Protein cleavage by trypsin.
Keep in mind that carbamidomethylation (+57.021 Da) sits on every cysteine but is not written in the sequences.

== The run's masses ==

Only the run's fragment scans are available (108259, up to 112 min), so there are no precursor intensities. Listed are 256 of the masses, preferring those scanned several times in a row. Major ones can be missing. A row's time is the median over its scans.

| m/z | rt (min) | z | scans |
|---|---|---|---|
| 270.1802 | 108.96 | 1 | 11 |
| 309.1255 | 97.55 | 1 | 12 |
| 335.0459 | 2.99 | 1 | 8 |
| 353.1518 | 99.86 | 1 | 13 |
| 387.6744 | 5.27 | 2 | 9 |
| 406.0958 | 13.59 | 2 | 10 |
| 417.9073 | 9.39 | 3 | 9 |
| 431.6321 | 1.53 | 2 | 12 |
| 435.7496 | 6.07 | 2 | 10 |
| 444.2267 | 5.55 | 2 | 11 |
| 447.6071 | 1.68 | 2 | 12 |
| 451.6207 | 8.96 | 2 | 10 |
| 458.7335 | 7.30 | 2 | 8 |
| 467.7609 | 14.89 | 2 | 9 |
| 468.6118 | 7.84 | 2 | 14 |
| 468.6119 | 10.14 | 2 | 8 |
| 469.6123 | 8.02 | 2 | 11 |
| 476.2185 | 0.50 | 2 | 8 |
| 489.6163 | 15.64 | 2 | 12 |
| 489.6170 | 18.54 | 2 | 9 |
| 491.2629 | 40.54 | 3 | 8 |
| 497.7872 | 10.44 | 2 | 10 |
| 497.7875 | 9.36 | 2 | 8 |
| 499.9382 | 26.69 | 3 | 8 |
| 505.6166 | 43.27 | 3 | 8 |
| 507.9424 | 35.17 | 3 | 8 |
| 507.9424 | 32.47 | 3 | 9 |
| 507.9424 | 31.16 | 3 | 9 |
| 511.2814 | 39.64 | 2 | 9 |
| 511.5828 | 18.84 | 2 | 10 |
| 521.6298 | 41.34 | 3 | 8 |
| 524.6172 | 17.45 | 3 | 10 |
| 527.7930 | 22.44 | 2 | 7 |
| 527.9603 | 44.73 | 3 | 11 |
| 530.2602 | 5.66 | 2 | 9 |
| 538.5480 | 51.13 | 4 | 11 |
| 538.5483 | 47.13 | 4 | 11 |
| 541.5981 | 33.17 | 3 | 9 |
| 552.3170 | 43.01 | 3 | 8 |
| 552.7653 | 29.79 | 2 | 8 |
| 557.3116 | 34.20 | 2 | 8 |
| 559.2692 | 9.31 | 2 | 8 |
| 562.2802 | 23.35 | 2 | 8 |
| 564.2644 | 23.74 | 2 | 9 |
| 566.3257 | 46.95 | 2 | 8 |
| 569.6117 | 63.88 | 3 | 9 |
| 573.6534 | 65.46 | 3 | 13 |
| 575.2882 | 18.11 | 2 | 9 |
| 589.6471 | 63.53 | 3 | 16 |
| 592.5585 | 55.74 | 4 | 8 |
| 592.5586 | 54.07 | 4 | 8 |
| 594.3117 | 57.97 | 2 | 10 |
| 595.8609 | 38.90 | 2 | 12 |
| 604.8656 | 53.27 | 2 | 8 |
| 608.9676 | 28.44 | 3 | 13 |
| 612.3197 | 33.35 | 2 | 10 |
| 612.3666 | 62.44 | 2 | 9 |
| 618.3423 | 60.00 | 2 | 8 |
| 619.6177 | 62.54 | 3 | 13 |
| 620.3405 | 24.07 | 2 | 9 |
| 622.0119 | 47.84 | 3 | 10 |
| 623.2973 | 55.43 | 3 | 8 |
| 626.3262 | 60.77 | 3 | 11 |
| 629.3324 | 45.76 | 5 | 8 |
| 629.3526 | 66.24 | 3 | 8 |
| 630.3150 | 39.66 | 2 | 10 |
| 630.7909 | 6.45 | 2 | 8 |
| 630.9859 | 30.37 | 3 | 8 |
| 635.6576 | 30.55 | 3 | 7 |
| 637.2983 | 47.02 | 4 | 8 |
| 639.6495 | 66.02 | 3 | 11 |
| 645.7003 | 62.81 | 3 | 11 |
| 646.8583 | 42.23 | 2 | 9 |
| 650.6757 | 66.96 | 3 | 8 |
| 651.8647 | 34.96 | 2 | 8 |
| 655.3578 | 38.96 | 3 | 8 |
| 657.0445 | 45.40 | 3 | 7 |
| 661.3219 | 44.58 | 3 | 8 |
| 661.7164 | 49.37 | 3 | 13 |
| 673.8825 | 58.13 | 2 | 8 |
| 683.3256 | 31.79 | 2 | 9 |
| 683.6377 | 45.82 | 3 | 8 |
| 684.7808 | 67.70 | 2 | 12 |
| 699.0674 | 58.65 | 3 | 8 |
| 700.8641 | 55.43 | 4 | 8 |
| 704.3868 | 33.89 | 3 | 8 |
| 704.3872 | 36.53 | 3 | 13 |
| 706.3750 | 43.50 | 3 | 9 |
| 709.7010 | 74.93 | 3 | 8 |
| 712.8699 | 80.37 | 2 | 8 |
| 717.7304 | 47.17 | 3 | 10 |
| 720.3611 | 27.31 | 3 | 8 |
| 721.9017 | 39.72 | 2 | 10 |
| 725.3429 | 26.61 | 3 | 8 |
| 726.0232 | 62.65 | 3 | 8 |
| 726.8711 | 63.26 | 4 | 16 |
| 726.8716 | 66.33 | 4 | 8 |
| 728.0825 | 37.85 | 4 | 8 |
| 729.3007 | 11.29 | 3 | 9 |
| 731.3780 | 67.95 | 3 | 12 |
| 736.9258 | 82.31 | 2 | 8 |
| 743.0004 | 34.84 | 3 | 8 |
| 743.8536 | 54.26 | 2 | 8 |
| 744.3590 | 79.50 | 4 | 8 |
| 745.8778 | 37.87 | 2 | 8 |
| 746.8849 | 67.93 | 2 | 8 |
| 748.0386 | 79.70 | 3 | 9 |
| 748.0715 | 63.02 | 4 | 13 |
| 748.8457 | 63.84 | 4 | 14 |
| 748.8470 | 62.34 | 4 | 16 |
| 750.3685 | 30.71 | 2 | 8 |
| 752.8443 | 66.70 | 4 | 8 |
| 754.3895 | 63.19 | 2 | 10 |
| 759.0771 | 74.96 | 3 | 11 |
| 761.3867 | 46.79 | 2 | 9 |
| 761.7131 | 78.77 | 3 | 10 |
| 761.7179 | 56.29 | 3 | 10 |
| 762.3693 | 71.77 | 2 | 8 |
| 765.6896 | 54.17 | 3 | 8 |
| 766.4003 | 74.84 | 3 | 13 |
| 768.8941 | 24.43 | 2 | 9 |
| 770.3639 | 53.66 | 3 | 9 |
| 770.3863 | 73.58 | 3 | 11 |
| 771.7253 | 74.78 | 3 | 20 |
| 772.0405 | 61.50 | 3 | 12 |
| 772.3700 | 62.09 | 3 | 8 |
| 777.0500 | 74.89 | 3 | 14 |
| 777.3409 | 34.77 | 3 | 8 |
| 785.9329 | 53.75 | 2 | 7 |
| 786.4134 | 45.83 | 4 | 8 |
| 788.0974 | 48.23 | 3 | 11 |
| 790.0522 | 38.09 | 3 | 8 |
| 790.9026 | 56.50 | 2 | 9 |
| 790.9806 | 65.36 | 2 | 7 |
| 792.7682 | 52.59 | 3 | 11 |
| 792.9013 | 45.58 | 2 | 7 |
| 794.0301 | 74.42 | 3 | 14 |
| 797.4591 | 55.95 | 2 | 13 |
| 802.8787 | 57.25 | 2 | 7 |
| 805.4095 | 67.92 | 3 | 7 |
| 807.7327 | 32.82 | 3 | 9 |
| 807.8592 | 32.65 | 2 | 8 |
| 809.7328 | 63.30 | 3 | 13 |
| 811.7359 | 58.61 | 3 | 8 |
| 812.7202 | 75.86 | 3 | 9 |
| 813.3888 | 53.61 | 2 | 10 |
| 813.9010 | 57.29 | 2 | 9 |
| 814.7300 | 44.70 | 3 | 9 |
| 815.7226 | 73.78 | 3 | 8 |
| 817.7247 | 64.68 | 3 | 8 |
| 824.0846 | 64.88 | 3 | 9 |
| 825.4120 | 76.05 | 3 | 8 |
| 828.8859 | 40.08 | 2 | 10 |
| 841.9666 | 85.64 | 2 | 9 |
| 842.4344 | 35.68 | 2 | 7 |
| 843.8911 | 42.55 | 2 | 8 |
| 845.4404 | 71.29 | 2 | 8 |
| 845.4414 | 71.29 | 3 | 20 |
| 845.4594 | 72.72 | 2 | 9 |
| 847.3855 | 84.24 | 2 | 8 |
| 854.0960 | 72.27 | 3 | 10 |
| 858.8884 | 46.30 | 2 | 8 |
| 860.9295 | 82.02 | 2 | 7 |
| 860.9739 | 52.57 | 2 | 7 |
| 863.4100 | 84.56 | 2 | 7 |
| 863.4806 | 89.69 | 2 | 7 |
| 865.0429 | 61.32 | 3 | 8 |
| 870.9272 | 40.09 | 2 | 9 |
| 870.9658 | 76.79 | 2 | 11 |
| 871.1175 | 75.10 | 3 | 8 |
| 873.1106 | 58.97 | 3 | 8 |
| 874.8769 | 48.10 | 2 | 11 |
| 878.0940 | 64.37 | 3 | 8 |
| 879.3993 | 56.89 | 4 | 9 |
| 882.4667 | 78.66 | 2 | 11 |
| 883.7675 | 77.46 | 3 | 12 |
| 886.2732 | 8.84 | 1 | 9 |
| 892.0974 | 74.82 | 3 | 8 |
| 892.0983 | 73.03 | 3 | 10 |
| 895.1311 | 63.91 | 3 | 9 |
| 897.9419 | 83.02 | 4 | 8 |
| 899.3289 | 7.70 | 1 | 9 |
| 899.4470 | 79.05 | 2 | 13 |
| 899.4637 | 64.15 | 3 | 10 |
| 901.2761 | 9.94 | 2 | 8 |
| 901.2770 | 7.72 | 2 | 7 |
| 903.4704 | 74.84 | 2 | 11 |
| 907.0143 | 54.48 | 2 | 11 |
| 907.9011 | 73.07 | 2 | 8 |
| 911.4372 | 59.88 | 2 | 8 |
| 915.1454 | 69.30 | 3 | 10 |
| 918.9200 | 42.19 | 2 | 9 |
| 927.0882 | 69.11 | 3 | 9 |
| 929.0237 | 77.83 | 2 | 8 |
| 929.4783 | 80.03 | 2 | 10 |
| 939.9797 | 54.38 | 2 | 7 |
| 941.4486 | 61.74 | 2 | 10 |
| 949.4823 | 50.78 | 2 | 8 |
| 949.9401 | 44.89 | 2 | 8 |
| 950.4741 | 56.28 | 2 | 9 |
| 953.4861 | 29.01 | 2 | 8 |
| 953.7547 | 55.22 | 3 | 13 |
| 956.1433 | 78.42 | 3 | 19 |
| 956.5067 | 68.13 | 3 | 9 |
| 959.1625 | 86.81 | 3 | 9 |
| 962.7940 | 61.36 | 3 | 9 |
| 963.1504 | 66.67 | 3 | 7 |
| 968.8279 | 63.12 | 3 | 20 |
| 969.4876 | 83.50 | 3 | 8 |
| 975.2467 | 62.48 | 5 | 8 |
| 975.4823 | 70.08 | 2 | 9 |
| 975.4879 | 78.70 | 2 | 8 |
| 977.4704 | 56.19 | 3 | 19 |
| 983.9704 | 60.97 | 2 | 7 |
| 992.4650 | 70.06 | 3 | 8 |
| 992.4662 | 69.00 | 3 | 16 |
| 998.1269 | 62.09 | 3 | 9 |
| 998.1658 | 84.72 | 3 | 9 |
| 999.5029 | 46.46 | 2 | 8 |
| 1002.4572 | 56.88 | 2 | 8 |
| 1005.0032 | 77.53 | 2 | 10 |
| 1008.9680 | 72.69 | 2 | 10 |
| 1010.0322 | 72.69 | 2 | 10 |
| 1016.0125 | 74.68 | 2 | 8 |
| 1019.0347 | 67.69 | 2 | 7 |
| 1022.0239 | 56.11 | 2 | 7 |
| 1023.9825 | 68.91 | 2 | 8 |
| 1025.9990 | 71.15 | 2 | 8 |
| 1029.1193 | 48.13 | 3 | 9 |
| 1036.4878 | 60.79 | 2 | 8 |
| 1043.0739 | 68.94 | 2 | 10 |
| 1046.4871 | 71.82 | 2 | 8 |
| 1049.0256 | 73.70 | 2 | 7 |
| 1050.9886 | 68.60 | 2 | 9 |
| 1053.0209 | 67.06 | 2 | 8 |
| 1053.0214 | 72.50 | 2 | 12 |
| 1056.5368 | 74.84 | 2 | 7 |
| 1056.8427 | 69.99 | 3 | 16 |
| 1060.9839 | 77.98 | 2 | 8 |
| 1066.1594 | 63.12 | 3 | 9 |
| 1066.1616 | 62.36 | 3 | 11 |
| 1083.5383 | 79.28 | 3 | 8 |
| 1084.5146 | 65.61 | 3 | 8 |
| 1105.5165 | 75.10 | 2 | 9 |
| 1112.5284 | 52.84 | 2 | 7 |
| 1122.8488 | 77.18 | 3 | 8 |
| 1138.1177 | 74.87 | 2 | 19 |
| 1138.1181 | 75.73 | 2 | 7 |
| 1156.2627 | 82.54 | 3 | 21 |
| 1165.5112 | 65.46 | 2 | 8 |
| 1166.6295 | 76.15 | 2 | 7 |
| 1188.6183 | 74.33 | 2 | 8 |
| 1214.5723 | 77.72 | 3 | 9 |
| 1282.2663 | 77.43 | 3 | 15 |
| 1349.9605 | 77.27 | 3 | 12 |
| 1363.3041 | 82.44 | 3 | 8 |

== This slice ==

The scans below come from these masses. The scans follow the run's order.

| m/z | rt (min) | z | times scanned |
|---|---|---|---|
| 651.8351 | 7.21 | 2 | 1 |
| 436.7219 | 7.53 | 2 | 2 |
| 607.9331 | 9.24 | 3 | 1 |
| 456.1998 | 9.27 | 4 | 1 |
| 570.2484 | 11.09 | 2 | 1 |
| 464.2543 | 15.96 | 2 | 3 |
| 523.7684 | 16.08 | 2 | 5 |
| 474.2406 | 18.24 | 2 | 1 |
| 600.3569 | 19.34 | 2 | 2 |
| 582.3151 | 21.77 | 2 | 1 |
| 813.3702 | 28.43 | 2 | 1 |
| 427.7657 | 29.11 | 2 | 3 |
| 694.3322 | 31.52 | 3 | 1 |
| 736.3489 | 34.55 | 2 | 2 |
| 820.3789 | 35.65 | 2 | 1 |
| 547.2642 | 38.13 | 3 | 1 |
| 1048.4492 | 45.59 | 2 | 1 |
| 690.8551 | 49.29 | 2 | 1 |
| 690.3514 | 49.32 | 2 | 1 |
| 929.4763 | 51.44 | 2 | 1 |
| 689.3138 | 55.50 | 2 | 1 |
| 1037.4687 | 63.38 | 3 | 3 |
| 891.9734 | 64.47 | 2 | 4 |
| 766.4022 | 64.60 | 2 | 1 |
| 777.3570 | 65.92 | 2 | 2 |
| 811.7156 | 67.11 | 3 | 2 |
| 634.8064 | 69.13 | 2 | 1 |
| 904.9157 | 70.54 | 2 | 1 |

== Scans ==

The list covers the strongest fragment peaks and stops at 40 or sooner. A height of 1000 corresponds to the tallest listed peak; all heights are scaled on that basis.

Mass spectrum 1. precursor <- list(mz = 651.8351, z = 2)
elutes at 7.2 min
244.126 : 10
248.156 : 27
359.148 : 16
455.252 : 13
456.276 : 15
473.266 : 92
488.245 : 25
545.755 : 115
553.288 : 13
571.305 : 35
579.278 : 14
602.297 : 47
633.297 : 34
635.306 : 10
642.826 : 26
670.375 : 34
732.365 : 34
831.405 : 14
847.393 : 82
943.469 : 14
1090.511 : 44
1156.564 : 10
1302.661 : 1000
Labelled peaks: 248.156 -> y2, 455.252 -> y4-H2O, 456.276 -> b4, 473.266 -> y4, 488.245 -> y8(2+), 545.755 -> y9(2+), 553.288 -> b5-H2O, 571.305 -> b5, 602.297 -> y10(2+), 633.297 -> y5, 642.826 -> parent-H2O(2+), 670.375 -> b6, 732.365 -> y6, 847.393 -> y7, 1090.511 -> y9, 1156.564 -> b10, 1302.661 -> parent
Possible identities:
1) VLDKDVCPQTK [firm]

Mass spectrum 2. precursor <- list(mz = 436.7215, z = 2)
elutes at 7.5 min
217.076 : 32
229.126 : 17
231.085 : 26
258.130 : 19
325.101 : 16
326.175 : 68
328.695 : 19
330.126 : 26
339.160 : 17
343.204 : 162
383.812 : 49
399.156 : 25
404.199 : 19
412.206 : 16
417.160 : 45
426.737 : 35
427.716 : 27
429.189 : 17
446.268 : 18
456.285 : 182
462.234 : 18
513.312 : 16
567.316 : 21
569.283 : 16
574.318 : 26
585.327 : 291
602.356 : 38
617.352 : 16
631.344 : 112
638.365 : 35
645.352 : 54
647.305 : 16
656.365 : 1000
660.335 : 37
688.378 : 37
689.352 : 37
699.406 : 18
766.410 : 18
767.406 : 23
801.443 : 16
Labelled peaks: 217.076 -> b2, 229.126 -> y2-NH3, 326.175 -> y3-NH3, 330.126 -> int(EAE), 343.204 -> y3, 417.160 -> b4, 427.716 -> parent-H2O(2+), 456.285 -> y4, 567.316 -> y5-H2O, 585.327 -> y5, 638.365 -> y6-H2O, 656.365 -> y6, 767.406 -> y7-H2O
Possible identities:
1) SEAELPAR [firm]

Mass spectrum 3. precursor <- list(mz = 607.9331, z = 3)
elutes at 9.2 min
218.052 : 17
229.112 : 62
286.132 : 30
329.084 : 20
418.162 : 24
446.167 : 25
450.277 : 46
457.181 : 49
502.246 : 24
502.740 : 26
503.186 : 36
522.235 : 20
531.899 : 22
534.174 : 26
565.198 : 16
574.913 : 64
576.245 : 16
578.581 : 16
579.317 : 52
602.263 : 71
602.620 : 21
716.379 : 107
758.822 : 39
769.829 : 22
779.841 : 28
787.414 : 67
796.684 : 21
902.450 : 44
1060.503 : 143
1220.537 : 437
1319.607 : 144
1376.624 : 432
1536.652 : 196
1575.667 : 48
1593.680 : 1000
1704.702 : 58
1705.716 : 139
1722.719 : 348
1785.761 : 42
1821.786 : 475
Labelled peaks: 229.112 -> b2, 446.167 -> b4, 450.277 -> y3, 502.246 -> y8(2+), 503.186 -> b5, 531.899 -> y14(3+), 574.913 -> y15(3+), 579.317 -> y4, 602.263 -> b6, 716.379 -> y5, 787.414 -> y6, 902.450 -> y7, 1060.503 -> y9, 1220.537 -> y10, 1319.607 -> y11, 1376.624 -> y12, 1536.652 -> y13, 1575.667 -> y14-H2O, 1593.680 -> y14, 1704.702 -> y15-H2O, 1722.719 -> y15, 1821.786 -> parent
Possible identities:
1) VEGCGVCGTDAHEFKR [firm]

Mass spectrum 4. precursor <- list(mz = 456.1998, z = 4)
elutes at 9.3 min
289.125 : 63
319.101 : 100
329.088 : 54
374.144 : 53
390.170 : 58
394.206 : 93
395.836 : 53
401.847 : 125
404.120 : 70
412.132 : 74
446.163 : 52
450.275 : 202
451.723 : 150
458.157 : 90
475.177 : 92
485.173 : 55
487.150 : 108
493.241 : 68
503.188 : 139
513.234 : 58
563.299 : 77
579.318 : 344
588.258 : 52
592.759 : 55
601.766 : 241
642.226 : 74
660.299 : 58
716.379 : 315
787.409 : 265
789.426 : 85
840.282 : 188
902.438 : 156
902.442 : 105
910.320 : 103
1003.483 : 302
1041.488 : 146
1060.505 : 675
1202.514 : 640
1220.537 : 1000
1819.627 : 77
Same neutral mass as scan 3, in a different charge state and at about the same time. The peaks in common include scan 3's b5, y3, y4, y5, y6, y7, y9 and y10.
Labelled peaks: 319.101 -> int(CGT), 374.144 -> int(GCGV), 394.206 -> y6(2+), 404.120 -> int(EGCG), 446.163 -> b4, 450.275 -> y3, 451.723 -> y7(2+), 485.173 -> b5-H2O, 493.241 -> y8-H2O(2+), 503.188 -> b5, 579.318 -> y4, 601.766 -> y10-H2O(2+), 660.299 -> y11(2+), 716.379 -> y5, 787.409 -> y6, 902.442 -> y7, 1003.483 -> y8, 1060.505 -> y9, 1202.514 -> y10-H2O, 1220.537 -> y10
Possible identities:
1) VEGCGVCGTDAHEFKR [firm]

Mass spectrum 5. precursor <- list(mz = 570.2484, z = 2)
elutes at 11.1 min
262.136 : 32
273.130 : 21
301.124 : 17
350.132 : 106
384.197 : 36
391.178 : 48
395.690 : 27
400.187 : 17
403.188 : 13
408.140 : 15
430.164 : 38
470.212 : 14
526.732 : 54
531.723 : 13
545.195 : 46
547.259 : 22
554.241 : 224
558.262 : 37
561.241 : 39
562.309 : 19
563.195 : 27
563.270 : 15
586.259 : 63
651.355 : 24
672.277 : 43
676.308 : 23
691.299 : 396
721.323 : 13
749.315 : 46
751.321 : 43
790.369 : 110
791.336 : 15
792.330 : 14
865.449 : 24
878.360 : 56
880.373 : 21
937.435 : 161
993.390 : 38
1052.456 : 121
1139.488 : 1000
Labelled peaks: 262.136 -> y2, 350.132 -> b3, 384.197 -> int(FVH), 391.178 -> y3, 395.690 -> y6(2+), 526.732 -> y8(2+), 545.195 -> int(HYED), 547.259 -> int(FVHY), 554.241 -> y4, 558.262 -> a5, 561.241 -> parent-H2O(2+), 586.259 -> b5, 691.299 -> y5, 721.323 -> a6, 749.315 -> b6, 790.369 -> y6, 878.360 -> b7, 937.435 -> y7, 993.390 -> b8, 1052.456 -> y8, 1139.488 -> parent
Possible identities:
1) SDFVHYEDK [firm]

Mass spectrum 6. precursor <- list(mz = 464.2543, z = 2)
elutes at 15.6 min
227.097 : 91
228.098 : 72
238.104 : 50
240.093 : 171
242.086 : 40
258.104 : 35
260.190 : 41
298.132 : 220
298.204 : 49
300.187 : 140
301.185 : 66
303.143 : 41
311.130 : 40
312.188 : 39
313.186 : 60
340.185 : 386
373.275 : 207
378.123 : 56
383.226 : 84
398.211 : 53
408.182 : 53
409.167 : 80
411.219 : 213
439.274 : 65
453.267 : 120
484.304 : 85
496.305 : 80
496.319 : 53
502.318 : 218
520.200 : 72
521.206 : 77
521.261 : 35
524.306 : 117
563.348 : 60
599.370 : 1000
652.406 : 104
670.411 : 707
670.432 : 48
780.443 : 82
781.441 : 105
Labelled peaks: 227.097 -> int(PE), 240.093 -> b2-H2O, 258.104 -> b2, 260.190 -> y2, 300.187 -> y5(2+), 311.130 -> b3-H2O, 340.185 -> int(PEI), 373.275 -> y3, 408.182 -> b4-H2O, 409.167 -> b4-NH3, 411.219 -> int(APEI), 453.267 -> int(PEII), 484.304 -> y4-H2O, 502.318 -> y4, 599.370 -> y5, 652.406 -> y6-H2O, 670.411 -> y6, 780.443 -> y7-H2O, 781.441 -> y7-NH3
Possible identities:
1) EQAPEIIK [fair]

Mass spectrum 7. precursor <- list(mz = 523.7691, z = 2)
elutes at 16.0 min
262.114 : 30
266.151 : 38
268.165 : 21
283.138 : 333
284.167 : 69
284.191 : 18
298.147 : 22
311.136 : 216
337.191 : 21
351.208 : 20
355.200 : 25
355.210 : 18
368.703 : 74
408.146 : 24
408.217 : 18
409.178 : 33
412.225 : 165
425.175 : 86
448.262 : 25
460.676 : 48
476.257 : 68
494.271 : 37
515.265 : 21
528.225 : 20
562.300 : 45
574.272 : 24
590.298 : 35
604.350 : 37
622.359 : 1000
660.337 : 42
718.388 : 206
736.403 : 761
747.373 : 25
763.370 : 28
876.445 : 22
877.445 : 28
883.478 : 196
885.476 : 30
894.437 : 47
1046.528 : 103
Labelled peaks: 262.114 -> int(FN), 268.165 -> int(PIG), 283.138 -> a2, 284.167 -> y2, 311.136 -> b2, 355.210 -> y3, 368.703 -> y7(2+), 408.146 -> b3-NH3, 412.225 -> y4, 425.175 -> b3, 476.257 -> int(PIGAH), 515.265 -> parent-NH3(2+), 622.359 -> y6, 736.403 -> y7, 763.370 -> b7, 883.478 -> y8, 1046.528 -> parent
Possible identities:
1) YFNPIGAHK [firm]

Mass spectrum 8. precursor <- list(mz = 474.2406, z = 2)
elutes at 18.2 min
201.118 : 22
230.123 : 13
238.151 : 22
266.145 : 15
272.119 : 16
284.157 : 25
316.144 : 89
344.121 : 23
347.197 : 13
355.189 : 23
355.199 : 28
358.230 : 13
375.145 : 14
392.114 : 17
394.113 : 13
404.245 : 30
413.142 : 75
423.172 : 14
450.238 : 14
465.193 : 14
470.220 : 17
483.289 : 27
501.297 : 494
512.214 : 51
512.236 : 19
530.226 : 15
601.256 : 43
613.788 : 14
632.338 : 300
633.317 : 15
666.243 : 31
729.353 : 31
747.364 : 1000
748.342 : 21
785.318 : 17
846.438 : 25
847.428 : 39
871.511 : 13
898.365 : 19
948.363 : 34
Labelled peaks: 201.118 -> b2, 266.145 -> int(PSV-H2O), 284.157 -> int(PSV), 316.144 -> b3, 344.121 -> int(DMP), 404.245 -> y4, 483.289 -> y5-H2O, 501.297 -> y5, 632.338 -> y6, 729.353 -> y7-H2O, 747.364 -> y7, 846.438 -> y8
Possible identities:
1) TVDMPSVAK [firm]

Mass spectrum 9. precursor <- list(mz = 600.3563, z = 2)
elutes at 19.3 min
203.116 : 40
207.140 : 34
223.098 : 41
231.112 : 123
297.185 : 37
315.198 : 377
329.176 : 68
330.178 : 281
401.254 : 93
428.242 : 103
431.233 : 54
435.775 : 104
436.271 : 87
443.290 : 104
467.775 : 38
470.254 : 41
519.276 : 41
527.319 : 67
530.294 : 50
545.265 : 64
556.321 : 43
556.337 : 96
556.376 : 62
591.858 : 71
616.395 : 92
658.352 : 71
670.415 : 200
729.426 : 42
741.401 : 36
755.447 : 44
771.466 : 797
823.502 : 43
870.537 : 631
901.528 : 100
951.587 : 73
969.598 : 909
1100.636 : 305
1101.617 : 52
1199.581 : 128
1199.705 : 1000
Labelled peaks: 203.116 -> a2, 231.112 -> b2, 315.198 -> y3, 329.176 -> int(TNL), 330.178 -> b3, 435.775 -> y8(2+), 443.290 -> y4, 530.294 -> b5, 556.376 -> y5, 670.415 -> y6, 771.466 -> y7, 870.537 -> y8, 951.587 -> y9-H2O, 969.598 -> y9, 1100.636 -> y10, 1199.705 -> parent
Possible identities:
1) VMVVTNLKPAK [firm]

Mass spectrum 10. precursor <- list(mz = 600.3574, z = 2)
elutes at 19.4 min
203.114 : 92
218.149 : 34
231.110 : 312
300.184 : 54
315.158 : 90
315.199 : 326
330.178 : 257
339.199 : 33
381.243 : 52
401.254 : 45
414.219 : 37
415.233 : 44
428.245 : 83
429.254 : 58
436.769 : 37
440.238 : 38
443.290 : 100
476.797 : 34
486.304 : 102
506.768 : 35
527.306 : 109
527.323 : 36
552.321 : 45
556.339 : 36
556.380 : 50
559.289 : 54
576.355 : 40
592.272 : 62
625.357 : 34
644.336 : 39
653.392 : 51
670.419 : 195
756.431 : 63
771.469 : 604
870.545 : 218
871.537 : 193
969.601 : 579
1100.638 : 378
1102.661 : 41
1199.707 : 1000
The same precursor as scan 9 and at about the same time. Shared peaks include that scan's y3, y4, y5, y6, y7, y8, y9 and y10.
Labelled peaks: 218.149 -> y2, 231.110 -> b2, 315.199 -> y3, 330.178 -> b3, 401.254 -> a4, 428.245 -> int(VTNL), 429.254 -> b4, 443.290 -> y4, 476.797 -> y9-NH3(2+), 527.306 -> b10(2+), 556.380 -> y5, 644.336 -> b6, 653.392 -> y6-NH3, 670.419 -> y6, 771.469 -> y7, 870.545 -> y8, 969.601 -> y9, 1100.638 -> y10, 1199.707 -> parent
Possible identities:
1) VMVVTNLKPAK [firm]

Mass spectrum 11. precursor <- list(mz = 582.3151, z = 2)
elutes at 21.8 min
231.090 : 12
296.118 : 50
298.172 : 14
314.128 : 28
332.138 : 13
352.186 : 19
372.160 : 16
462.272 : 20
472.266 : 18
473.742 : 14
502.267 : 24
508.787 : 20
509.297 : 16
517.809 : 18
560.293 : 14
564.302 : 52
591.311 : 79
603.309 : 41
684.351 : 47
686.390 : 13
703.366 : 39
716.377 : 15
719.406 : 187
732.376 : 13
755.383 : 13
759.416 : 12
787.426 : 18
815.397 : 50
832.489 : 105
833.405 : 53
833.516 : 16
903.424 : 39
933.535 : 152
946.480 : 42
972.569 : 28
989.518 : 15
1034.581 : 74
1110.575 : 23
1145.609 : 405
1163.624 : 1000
Labelled peaks: 314.128 -> b3-H2O, 332.138 -> b3, 462.272 -> y4, 473.742 -> b8(2+), 502.267 -> int(LKEM), 508.787 -> y9-H2O(2+), 591.311 -> y5, 684.351 -> b6-H2O, 719.406 -> y6, 815.397 -> b7-H2O, 832.489 -> y7, 833.405 -> b7, 933.535 -> y8, 946.480 -> b8, 1034.581 -> y9, 1163.624 -> parent
Possible identities:
1) ETTLKEMLAK [firm]

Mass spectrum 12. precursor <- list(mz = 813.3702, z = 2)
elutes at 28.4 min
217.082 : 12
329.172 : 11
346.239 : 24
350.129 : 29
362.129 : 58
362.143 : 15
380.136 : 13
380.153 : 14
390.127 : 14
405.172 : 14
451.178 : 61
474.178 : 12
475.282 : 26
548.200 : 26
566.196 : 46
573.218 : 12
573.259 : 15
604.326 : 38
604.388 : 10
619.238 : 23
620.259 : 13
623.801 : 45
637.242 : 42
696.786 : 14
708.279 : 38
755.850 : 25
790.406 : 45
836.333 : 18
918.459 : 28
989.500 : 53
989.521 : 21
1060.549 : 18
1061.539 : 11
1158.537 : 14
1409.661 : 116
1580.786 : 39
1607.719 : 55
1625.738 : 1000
Labelled peaks: 217.082 -> b2, 346.239 -> y3, 362.129 -> b3-H2O, 380.136 -> b3, 451.178 -> b4, 475.282 -> y4, 548.200 -> b5-H2O, 566.196 -> b5, 573.259 -> int(WEEK), 604.326 -> y5, 619.238 -> b6-H2O, 623.801 -> y11(2+), 637.242 -> b6, 708.279 -> b7, 755.850 -> y13(2+), 790.406 -> y6, 836.333 -> b8, 918.459 -> y7, 989.500 -> y8, 1060.549 -> y9, 1158.537 -> y10-NH3, 1409.661 -> y12, 1625.738 -> parent
Possible identities:
1) DTYADAAQWEEKAK [firm]

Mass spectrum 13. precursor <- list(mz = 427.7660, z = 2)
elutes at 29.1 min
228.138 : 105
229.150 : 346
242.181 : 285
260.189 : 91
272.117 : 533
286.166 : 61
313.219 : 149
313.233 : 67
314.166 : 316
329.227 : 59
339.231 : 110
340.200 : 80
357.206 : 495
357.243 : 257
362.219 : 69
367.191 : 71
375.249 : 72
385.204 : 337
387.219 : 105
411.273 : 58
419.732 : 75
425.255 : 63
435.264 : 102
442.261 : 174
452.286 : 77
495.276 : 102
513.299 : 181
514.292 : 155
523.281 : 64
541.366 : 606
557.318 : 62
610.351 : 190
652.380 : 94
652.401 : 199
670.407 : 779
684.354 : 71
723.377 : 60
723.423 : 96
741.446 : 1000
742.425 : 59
Labelled peaks: 229.150 -> y2, 242.181 -> int(LK), 313.219 -> int(ALK), 314.166 -> b3, 357.206 -> a4, 357.243 -> y3, 362.219 -> b7(2+), 367.191 -> b4-H2O, 385.204 -> b4, 442.261 -> int(EALK), 541.366 -> y5, 652.401 -> y6-H2O, 670.407 -> y6, 723.423 -> b7, 741.446 -> y7
Possible identities:
1) LAEALKPI [firm]

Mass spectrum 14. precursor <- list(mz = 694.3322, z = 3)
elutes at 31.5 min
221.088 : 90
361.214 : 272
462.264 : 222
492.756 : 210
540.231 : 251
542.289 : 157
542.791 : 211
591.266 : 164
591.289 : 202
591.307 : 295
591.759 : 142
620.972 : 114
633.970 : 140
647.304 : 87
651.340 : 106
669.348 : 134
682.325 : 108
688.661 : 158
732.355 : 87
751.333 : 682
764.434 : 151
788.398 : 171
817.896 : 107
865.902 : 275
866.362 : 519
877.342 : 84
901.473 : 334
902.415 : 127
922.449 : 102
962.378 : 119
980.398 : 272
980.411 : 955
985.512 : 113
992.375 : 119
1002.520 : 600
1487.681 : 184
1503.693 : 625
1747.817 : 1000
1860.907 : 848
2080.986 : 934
Labelled peaks: 221.088 -> b2, 361.214 -> y3, 462.264 -> y4, 492.756 -> b10-H2O(2+), 540.231 -> y9(2+), 542.289 -> b11-H2O(2+), 542.791 -> b11-NH3(2+), 591.307 -> y5, 620.972 -> y17(3+), 647.304 -> y11(2+), 688.661 -> parent-NH3(3+), 751.333 -> y6, 788.398 -> b8, 865.902 -> y16-NH3(2+), 866.362 -> y7, 901.473 -> b9, 922.449 -> y17-NH3(2+), 980.411 -> y8, 1002.520 -> b10, 1487.681 -> y14-NH3, 1747.817 -> y16, 1860.907 -> y17, 2080.986 -> parent
Possible identities:
1) GYIDKPGGITVNDCETVSR [firm]

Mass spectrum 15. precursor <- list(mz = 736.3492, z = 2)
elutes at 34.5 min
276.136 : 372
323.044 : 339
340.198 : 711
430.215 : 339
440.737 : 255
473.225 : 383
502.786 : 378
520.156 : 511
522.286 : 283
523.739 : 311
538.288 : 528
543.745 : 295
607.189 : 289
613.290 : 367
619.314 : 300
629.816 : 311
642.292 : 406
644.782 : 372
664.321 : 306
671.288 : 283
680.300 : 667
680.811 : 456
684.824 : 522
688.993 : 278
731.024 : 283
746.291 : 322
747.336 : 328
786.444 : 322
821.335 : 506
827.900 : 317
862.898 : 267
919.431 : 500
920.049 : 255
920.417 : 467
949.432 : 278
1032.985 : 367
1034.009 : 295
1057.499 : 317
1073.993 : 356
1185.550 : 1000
Labelled peaks: 473.225 -> b6, 538.288 -> y4, 642.292 -> y12-H2O(2+), 671.288 -> y13-NH3(2+), 821.335 -> b9
Possible identities:
1) IGGGMGCSTIVEKY [tentative]

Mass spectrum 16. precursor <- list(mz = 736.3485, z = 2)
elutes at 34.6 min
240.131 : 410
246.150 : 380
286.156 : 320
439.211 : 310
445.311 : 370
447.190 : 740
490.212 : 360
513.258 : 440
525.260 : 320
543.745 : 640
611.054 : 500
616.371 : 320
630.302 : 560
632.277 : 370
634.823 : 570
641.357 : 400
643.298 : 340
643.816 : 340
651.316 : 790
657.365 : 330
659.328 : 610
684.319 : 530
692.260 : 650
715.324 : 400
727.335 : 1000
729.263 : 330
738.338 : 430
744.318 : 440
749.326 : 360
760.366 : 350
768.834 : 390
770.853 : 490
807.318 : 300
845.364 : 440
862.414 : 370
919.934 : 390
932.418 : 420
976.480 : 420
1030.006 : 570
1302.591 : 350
Labelled peaks: 439.211 -> y3, 727.335 -> parent-H2O(2+)
Possible identities:
1) IGGGMGCSTIVEKY [tentative]

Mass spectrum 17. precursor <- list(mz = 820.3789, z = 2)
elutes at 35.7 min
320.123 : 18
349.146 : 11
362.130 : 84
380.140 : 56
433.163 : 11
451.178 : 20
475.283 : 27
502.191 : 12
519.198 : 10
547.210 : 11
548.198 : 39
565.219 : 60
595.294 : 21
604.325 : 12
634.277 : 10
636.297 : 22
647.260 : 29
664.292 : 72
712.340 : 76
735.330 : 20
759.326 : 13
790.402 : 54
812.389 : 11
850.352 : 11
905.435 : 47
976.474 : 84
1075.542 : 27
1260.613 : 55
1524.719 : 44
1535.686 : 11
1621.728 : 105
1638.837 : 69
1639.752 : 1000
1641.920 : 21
Labelled peaks: no assignments
Possible identities: not identified

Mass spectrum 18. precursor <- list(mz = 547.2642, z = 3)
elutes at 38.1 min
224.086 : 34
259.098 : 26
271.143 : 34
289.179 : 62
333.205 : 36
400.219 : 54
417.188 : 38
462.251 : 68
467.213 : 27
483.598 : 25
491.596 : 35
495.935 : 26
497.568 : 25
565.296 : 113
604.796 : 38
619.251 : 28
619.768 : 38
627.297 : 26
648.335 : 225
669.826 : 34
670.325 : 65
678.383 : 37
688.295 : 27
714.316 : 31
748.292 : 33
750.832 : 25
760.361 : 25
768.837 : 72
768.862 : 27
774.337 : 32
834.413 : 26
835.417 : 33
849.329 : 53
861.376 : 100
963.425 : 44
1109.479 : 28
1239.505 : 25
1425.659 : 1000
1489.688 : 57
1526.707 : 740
Labelled peaks: 400.219 -> y4-H2O, 417.188 -> b7(2+), 565.296 -> y5, 669.826 -> y11(2+), 678.383 -> y6, 1425.659 -> y12, 1526.707 -> y13
Possible identities:
1) LTSMREDELFEAAK [good]

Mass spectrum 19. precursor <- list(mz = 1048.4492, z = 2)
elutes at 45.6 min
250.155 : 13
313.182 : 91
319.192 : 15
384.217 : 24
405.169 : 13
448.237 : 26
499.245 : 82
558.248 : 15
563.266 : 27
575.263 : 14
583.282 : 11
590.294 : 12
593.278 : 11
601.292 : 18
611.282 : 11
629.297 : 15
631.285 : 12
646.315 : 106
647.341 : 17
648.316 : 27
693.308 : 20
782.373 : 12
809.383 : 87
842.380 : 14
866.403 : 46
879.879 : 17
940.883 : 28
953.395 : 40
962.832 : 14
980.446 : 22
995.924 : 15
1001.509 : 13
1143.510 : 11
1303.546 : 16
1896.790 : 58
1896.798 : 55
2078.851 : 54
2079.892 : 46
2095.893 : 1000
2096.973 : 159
Labelled peaks: 313.182 -> b3, 319.192 -> y3, 384.217 -> b4, 448.237 -> y4, 499.245 -> b5, 563.266 -> y5, 629.297 -> b6-NH3, 646.315 -> b6, 809.383 -> b7, 866.403 -> b8, 953.395 -> y8, 980.446 -> b9, 1143.510 -> b10, 1303.546 -> b11, 1896.798 -> y16, 2095.893 -> parent
Possible identities:
1) AQLADFYGNYCTEDETAK [firm]

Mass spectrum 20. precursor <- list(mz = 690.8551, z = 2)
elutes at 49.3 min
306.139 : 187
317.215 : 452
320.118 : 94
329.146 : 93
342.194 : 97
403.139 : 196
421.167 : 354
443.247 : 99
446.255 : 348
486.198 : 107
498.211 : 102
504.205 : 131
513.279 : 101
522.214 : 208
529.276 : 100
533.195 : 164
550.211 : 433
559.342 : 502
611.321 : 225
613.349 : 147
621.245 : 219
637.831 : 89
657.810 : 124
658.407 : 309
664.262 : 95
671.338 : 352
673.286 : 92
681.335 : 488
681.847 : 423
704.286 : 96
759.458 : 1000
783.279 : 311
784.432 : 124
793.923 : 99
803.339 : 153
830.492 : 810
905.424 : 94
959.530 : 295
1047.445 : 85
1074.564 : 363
Labelled peaks: 306.139 -> b3, 317.215 -> y3, 320.118 -> int(GFD), 421.167 -> b4, 443.247 -> int(TVIE), 446.255 -> y4, 522.214 -> a5, 529.276 -> y10-NH3(2+), 550.211 -> b5, 559.342 -> y5, 611.321 -> y11(2+), 621.245 -> b6, 658.407 -> y6, 681.335 -> parent-H2O(2+), 681.847 -> parent-NH3(2+), 704.286 -> b7-H2O, 759.458 -> y7, 803.339 -> b8-H2O, 830.492 -> y8, 959.530 -> y9, 1074.564 -> y10
Possible identities:
1) TGFDEATVIEVAK selected as M+1 [firm]

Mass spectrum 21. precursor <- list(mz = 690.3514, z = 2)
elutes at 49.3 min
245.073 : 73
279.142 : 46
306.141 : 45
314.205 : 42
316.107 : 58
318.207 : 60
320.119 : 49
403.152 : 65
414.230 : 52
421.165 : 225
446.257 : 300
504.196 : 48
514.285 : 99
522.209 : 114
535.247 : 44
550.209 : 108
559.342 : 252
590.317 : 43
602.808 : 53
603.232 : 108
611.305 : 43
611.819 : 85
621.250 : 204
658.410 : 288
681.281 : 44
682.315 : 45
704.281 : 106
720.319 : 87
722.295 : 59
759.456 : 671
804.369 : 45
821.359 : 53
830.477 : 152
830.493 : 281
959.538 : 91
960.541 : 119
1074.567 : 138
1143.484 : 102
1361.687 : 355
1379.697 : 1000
Labelled peaks: 306.141 -> b3, 314.205 -> int(TVI), 403.152 -> b4-H2O, 421.165 -> b4, 446.257 -> y4, 550.209 -> b5, 559.342 -> y5, 602.808 -> y11-NH3(2+), 603.232 -> b6-H2O, 621.250 -> b6, 658.410 -> y6, 704.281 -> b7-H2O, 722.295 -> b7, 759.456 -> y7, 821.359 -> b8, 830.493 -> y8, 959.538 -> y9, 1074.567 -> y10, 1379.697 -> parent
Possible identities:
1) TGFDEATVIEVAK [firm]

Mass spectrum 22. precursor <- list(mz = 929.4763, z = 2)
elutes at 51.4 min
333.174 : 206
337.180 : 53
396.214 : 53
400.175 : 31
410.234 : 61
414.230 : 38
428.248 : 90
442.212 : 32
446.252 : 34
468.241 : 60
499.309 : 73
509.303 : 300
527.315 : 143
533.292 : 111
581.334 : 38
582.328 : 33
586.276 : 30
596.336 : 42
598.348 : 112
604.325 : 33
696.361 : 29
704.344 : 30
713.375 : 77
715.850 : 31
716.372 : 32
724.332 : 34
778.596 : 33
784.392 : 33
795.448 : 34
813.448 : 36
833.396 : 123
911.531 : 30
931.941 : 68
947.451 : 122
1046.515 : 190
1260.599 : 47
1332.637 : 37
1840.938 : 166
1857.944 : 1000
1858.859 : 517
Labelled peaks: 333.174 -> y3, 410.234 -> b4-H2O, 414.230 -> int(INSV), 428.248 -> b4, 446.252 -> y4, 509.303 -> b5-H2O, 527.315 -> b5, 533.292 -> y5, 581.334 -> b6-NH3, 598.348 -> b6, 604.325 -> y6, 696.361 -> b7-NH3, 713.375 -> b7, 715.850 -> y14(2+), 833.396 -> y8, 911.531 -> b9, 947.451 -> y9, 1046.515 -> y10, 1260.599 -> y12, 1857.944 -> parent
Possible identities:
1) LINSVADVVNNDASIEGK [firm]

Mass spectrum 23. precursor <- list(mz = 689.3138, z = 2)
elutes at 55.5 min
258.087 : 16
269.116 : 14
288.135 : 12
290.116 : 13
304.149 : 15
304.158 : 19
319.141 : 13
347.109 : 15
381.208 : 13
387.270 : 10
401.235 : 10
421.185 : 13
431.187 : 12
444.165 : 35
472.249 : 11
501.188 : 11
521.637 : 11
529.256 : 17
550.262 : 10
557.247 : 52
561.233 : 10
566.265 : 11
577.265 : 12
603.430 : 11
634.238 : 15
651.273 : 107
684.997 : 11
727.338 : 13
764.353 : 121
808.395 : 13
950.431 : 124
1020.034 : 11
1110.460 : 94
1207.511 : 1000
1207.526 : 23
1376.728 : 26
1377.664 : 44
Labelled peaks: 304.158 -> y2, 444.165 -> int(PCW), 557.247 -> int(IPCW), 634.238 -> y5-NH3, 651.273 -> y5, 764.353 -> y6, 950.431 -> y7, 1110.460 -> y8, 1207.526 -> y9
Possible identities:
1) GIPCWISMEER [firm]

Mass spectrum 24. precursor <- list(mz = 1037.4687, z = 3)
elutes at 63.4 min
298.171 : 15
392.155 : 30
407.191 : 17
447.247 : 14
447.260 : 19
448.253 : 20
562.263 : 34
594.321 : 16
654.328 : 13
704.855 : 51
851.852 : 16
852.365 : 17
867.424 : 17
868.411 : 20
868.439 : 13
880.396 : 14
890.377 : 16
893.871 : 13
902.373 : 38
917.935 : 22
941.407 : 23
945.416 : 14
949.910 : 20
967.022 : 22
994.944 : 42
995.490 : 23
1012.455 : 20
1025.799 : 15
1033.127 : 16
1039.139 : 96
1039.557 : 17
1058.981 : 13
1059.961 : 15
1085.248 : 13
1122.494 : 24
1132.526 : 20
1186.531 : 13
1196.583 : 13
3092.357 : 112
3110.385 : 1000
Labelled peaks: 447.260 -> y4, 562.263 -> y10(2+), 594.321 -> y5, 654.328 -> y12(2+), 704.855 -> y13(2+), 851.852 -> b15(2+), 867.424 -> y8, 893.871 -> b16-NH3(2+), 902.373 -> b16(2+), 949.910 -> b17-H2O(2+), 995.490 -> y9, 1122.494 -> b20(2+), 3110.385 -> parent
Possible identities:
1) TEGFDEAVEAHDNWTTLAQQSGEFTQAK [good]

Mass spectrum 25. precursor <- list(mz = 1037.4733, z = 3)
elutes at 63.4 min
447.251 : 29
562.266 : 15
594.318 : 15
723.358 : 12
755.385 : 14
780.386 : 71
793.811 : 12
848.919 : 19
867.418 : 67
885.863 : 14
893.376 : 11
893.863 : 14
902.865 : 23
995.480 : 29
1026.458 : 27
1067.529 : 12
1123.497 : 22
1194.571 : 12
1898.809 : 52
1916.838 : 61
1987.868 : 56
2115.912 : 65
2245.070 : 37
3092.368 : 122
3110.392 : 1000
Same precursor as scan 24 and at about the same time. Recurring here: that scan's y4, y5, y8, y9 and y10(2+).
Labelled peaks: 447.251 -> y4, 562.266 -> y10(2+), 594.318 -> y5, 723.358 -> y6, 755.385 -> y14(2+), 780.386 -> y7, 867.418 -> y8, 893.376 -> b16-H2O(2+), 893.863 -> b16-NH3(2+), 995.480 -> y9, 1194.571 -> y11, 1898.809 -> b17-H2O, 1916.838 -> b17, 1987.868 -> b18, 2115.912 -> b19, 3110.392 -> parent
Possible identities:
1) TEGFDEAVEAHDNWTTLAQQSGEFTQAK [good]

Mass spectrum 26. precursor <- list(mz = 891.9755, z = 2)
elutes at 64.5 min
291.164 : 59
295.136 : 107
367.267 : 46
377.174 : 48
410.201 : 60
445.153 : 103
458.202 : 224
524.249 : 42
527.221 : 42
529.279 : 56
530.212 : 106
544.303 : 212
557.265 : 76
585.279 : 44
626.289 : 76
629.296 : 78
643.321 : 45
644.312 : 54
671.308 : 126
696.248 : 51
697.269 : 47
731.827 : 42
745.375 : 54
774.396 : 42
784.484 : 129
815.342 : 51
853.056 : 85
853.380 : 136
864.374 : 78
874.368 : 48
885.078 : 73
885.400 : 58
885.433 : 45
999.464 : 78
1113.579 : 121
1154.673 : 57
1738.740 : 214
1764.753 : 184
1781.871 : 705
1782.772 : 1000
Labelled peaks: no assignments
Possible identities: unknown

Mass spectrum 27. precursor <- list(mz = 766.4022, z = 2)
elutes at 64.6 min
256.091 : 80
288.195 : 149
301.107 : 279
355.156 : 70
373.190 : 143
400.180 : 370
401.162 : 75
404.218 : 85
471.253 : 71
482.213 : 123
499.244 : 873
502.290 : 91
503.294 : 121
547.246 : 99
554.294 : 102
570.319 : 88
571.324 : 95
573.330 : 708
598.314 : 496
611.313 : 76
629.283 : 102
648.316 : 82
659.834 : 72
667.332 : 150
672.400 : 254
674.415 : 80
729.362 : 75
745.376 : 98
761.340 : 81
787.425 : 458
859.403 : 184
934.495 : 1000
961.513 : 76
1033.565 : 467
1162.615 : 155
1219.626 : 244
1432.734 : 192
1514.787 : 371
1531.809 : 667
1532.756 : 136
Labelled peaks: 288.195 -> y2, 400.180 -> int(VNGE), 471.253 -> a5, 482.213 -> b5-NH3, 499.244 -> b5, 502.290 -> y4, 570.319 -> a6, 573.330 -> y5, 598.314 -> b6, 667.332 -> y12(2+), 672.400 -> y6, 745.376 -> b7, 787.425 -> y7, 934.495 -> y8, 1033.565 -> y9, 1162.615 -> y10, 1219.626 -> y11, 1432.734 -> y13, 1531.809 -> parent
Possible identities:
1) VVNGEVFDVAVDLR [firm]

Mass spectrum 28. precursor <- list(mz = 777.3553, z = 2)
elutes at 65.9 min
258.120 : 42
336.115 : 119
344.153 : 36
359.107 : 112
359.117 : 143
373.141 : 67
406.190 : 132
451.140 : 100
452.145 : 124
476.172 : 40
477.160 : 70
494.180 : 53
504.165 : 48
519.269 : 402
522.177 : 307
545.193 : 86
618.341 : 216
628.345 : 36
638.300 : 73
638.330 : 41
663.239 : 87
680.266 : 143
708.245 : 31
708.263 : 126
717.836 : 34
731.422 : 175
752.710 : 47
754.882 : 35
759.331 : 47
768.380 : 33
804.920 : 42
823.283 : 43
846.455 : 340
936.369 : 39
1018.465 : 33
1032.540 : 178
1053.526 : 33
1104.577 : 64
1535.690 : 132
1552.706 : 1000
Labelled peaks: 258.120 -> int(AW), 336.115 -> b3, 359.117 -> int(DGDA), 406.190 -> y4, 451.140 -> b4, 504.165 -> b5-H2O, 519.269 -> y5, 522.177 -> b5, 618.341 -> y6, 638.300 -> y12(2+), 680.266 -> a6, 708.263 -> b6, 731.422 -> y7, 823.283 -> b7, 846.455 -> y8, 936.369 -> b8, 1032.540 -> y9
Possible identities:
1) YDGDAWDLVLDGSK [firm]

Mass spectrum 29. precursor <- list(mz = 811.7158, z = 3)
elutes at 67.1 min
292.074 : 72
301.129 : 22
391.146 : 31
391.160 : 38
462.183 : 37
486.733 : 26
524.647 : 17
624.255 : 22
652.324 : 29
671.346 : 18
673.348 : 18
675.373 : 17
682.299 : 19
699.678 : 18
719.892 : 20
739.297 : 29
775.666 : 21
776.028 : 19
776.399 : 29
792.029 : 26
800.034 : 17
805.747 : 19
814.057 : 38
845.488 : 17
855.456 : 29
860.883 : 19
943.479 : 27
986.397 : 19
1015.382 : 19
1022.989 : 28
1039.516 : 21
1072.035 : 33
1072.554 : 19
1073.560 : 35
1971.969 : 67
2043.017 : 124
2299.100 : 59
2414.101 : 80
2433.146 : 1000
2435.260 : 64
Labelled peaks: 292.074 -> b2, 391.146 -> b3, 462.183 -> b4, 624.255 -> b11(2+), 776.399 -> y14-NH3(2+), 855.456 -> y8, 1073.560 -> y10, 1971.969 -> y18, 2043.017 -> y19, 2433.146 -> parent
Possible identities:
1) MCVASNTTMNHLFAGINADPLR [good]

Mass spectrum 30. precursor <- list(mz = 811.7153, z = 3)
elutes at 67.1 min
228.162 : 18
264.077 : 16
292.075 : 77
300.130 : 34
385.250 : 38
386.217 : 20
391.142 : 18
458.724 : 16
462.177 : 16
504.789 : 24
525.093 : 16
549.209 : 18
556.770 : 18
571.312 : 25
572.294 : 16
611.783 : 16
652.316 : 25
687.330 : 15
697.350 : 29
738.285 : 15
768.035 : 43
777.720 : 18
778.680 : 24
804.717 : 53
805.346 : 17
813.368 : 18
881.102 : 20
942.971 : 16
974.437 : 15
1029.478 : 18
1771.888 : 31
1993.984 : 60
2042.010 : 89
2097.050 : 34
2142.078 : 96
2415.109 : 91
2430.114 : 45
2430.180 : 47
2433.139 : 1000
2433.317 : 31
The same precursor as scan 29 and at about the same time. The peaks in common include scan 29's b2, b3 and b4.
Labelled peaks: 264.077 -> a2, 292.075 -> b2, 385.250 -> y3, 391.142 -> b3, 462.177 -> b4, 549.209 -> b5, 571.312 -> y5, 768.035 -> y21(3+), 942.971 -> y17(2+), 2142.078 -> y20
Possible identities:
1) MCVASNTTMNHLFAGINADPLR [good]

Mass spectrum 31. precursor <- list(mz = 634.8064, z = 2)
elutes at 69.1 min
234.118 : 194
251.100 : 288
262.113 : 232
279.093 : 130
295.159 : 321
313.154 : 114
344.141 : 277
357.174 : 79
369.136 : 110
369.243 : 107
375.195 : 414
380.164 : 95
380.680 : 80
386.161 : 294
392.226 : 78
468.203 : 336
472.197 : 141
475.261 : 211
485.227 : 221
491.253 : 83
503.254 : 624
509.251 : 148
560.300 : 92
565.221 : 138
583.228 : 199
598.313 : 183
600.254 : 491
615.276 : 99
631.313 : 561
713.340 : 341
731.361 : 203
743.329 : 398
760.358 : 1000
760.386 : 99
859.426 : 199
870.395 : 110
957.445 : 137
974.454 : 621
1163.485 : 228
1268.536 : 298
Labelled peaks: 234.118 -> a2, 262.113 -> b2, 295.159 -> y2, 344.141 -> int(EVD), 357.174 -> int(QEV), 375.195 -> b3, 386.161 -> int(QQE), 472.197 -> int(QEVD), 475.261 -> a4, 491.253 -> y4-H2O, 503.254 -> b4, 509.251 -> y4, 631.313 -> b5, 743.329 -> b6-NH3, 760.358 -> b6, 859.426 -> b7, 957.445 -> b8-NH3, 974.454 -> b8
Possible identities:
1) NFIQQEVDYI [firm]

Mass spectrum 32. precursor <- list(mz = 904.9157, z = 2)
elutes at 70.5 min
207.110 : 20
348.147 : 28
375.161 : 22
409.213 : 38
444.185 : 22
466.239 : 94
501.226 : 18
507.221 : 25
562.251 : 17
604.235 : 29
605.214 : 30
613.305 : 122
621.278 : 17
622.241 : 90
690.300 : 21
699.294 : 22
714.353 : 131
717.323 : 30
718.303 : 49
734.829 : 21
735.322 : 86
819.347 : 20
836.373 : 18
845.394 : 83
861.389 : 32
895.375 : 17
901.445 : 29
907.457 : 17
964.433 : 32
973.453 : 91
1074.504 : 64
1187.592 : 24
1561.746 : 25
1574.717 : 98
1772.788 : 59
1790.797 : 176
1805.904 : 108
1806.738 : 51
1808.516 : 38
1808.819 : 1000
Labelled peaks: 207.110 -> a2, 375.161 -> b4-H2O, 409.213 -> y3, 466.239 -> y4, 507.221 -> b5, 604.235 -> b6-H2O, 605.214 -> b6-NH3, 613.305 -> y5, 622.241 -> b6, 714.353 -> y6, 717.323 -> b7-H2O, 718.303 -> b7-NH3, 735.322 -> b7, 819.347 -> b8-NH3, 836.373 -> b8, 845.394 -> y7, 861.389 -> y15(2+), 964.433 -> b9, 973.453 -> y8, 1074.504 -> y9, 1187.592 -> y10, 1574.717 -> y14, 1808.819 -> parent
Possible identities:
1) SFGTNDLTQMTFGFSR [firm]

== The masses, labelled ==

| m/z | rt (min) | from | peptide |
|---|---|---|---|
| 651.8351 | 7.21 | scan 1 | VLDKDVCPQTK |
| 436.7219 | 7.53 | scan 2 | SEAELPAR |
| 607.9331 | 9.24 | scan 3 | VEGCGVCGTDAHEFKR |
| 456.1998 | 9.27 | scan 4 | VEGCGVCGTDAHEFKR |
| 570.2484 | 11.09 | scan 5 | SDFVHYEDK |
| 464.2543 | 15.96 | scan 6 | EQAPEIIK (uncertain) |
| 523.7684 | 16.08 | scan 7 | YFNPIGAHK |
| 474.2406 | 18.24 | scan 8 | TVDMPSVAK |
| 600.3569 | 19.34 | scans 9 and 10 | VMVVTNLKPAK |
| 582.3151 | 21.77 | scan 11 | ETTLKEMLAK |
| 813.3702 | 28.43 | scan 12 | DTYADAAQWEEKAK |
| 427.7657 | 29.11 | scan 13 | LAEALKPI |
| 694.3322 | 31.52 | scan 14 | GYIDKPGGITVNDCETVSR |
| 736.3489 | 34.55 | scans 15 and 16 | IGGGMGCSTIVEKY (uncertain) |
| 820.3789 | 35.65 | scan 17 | unknown |
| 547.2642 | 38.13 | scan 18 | LTSMREDELFEAAK |
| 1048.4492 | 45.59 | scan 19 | AQLADFYGNYCTEDETAK |
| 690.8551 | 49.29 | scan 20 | TGFDEATVIEVAK selected as M+1 |
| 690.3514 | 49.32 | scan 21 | TGFDEATVIEVAK |
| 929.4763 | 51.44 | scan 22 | LINSVADVVNNDASIEGK |
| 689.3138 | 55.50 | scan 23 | GIPCWISMEER |
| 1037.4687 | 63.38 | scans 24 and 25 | TEGFDEAVEAHDNWTTLAQQSGEFTQAK |
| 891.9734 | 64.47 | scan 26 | unknown |
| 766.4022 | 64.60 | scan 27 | VVNGEVFDVAVDLR |
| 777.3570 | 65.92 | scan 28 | YDGDAWDLVLDGSK |
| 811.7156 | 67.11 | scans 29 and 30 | MCVASNTTMNHLFAGINADPLR |
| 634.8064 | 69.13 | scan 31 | NFIQQEVDYI |
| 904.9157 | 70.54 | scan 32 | SFGTNDLTQMTFGFSR |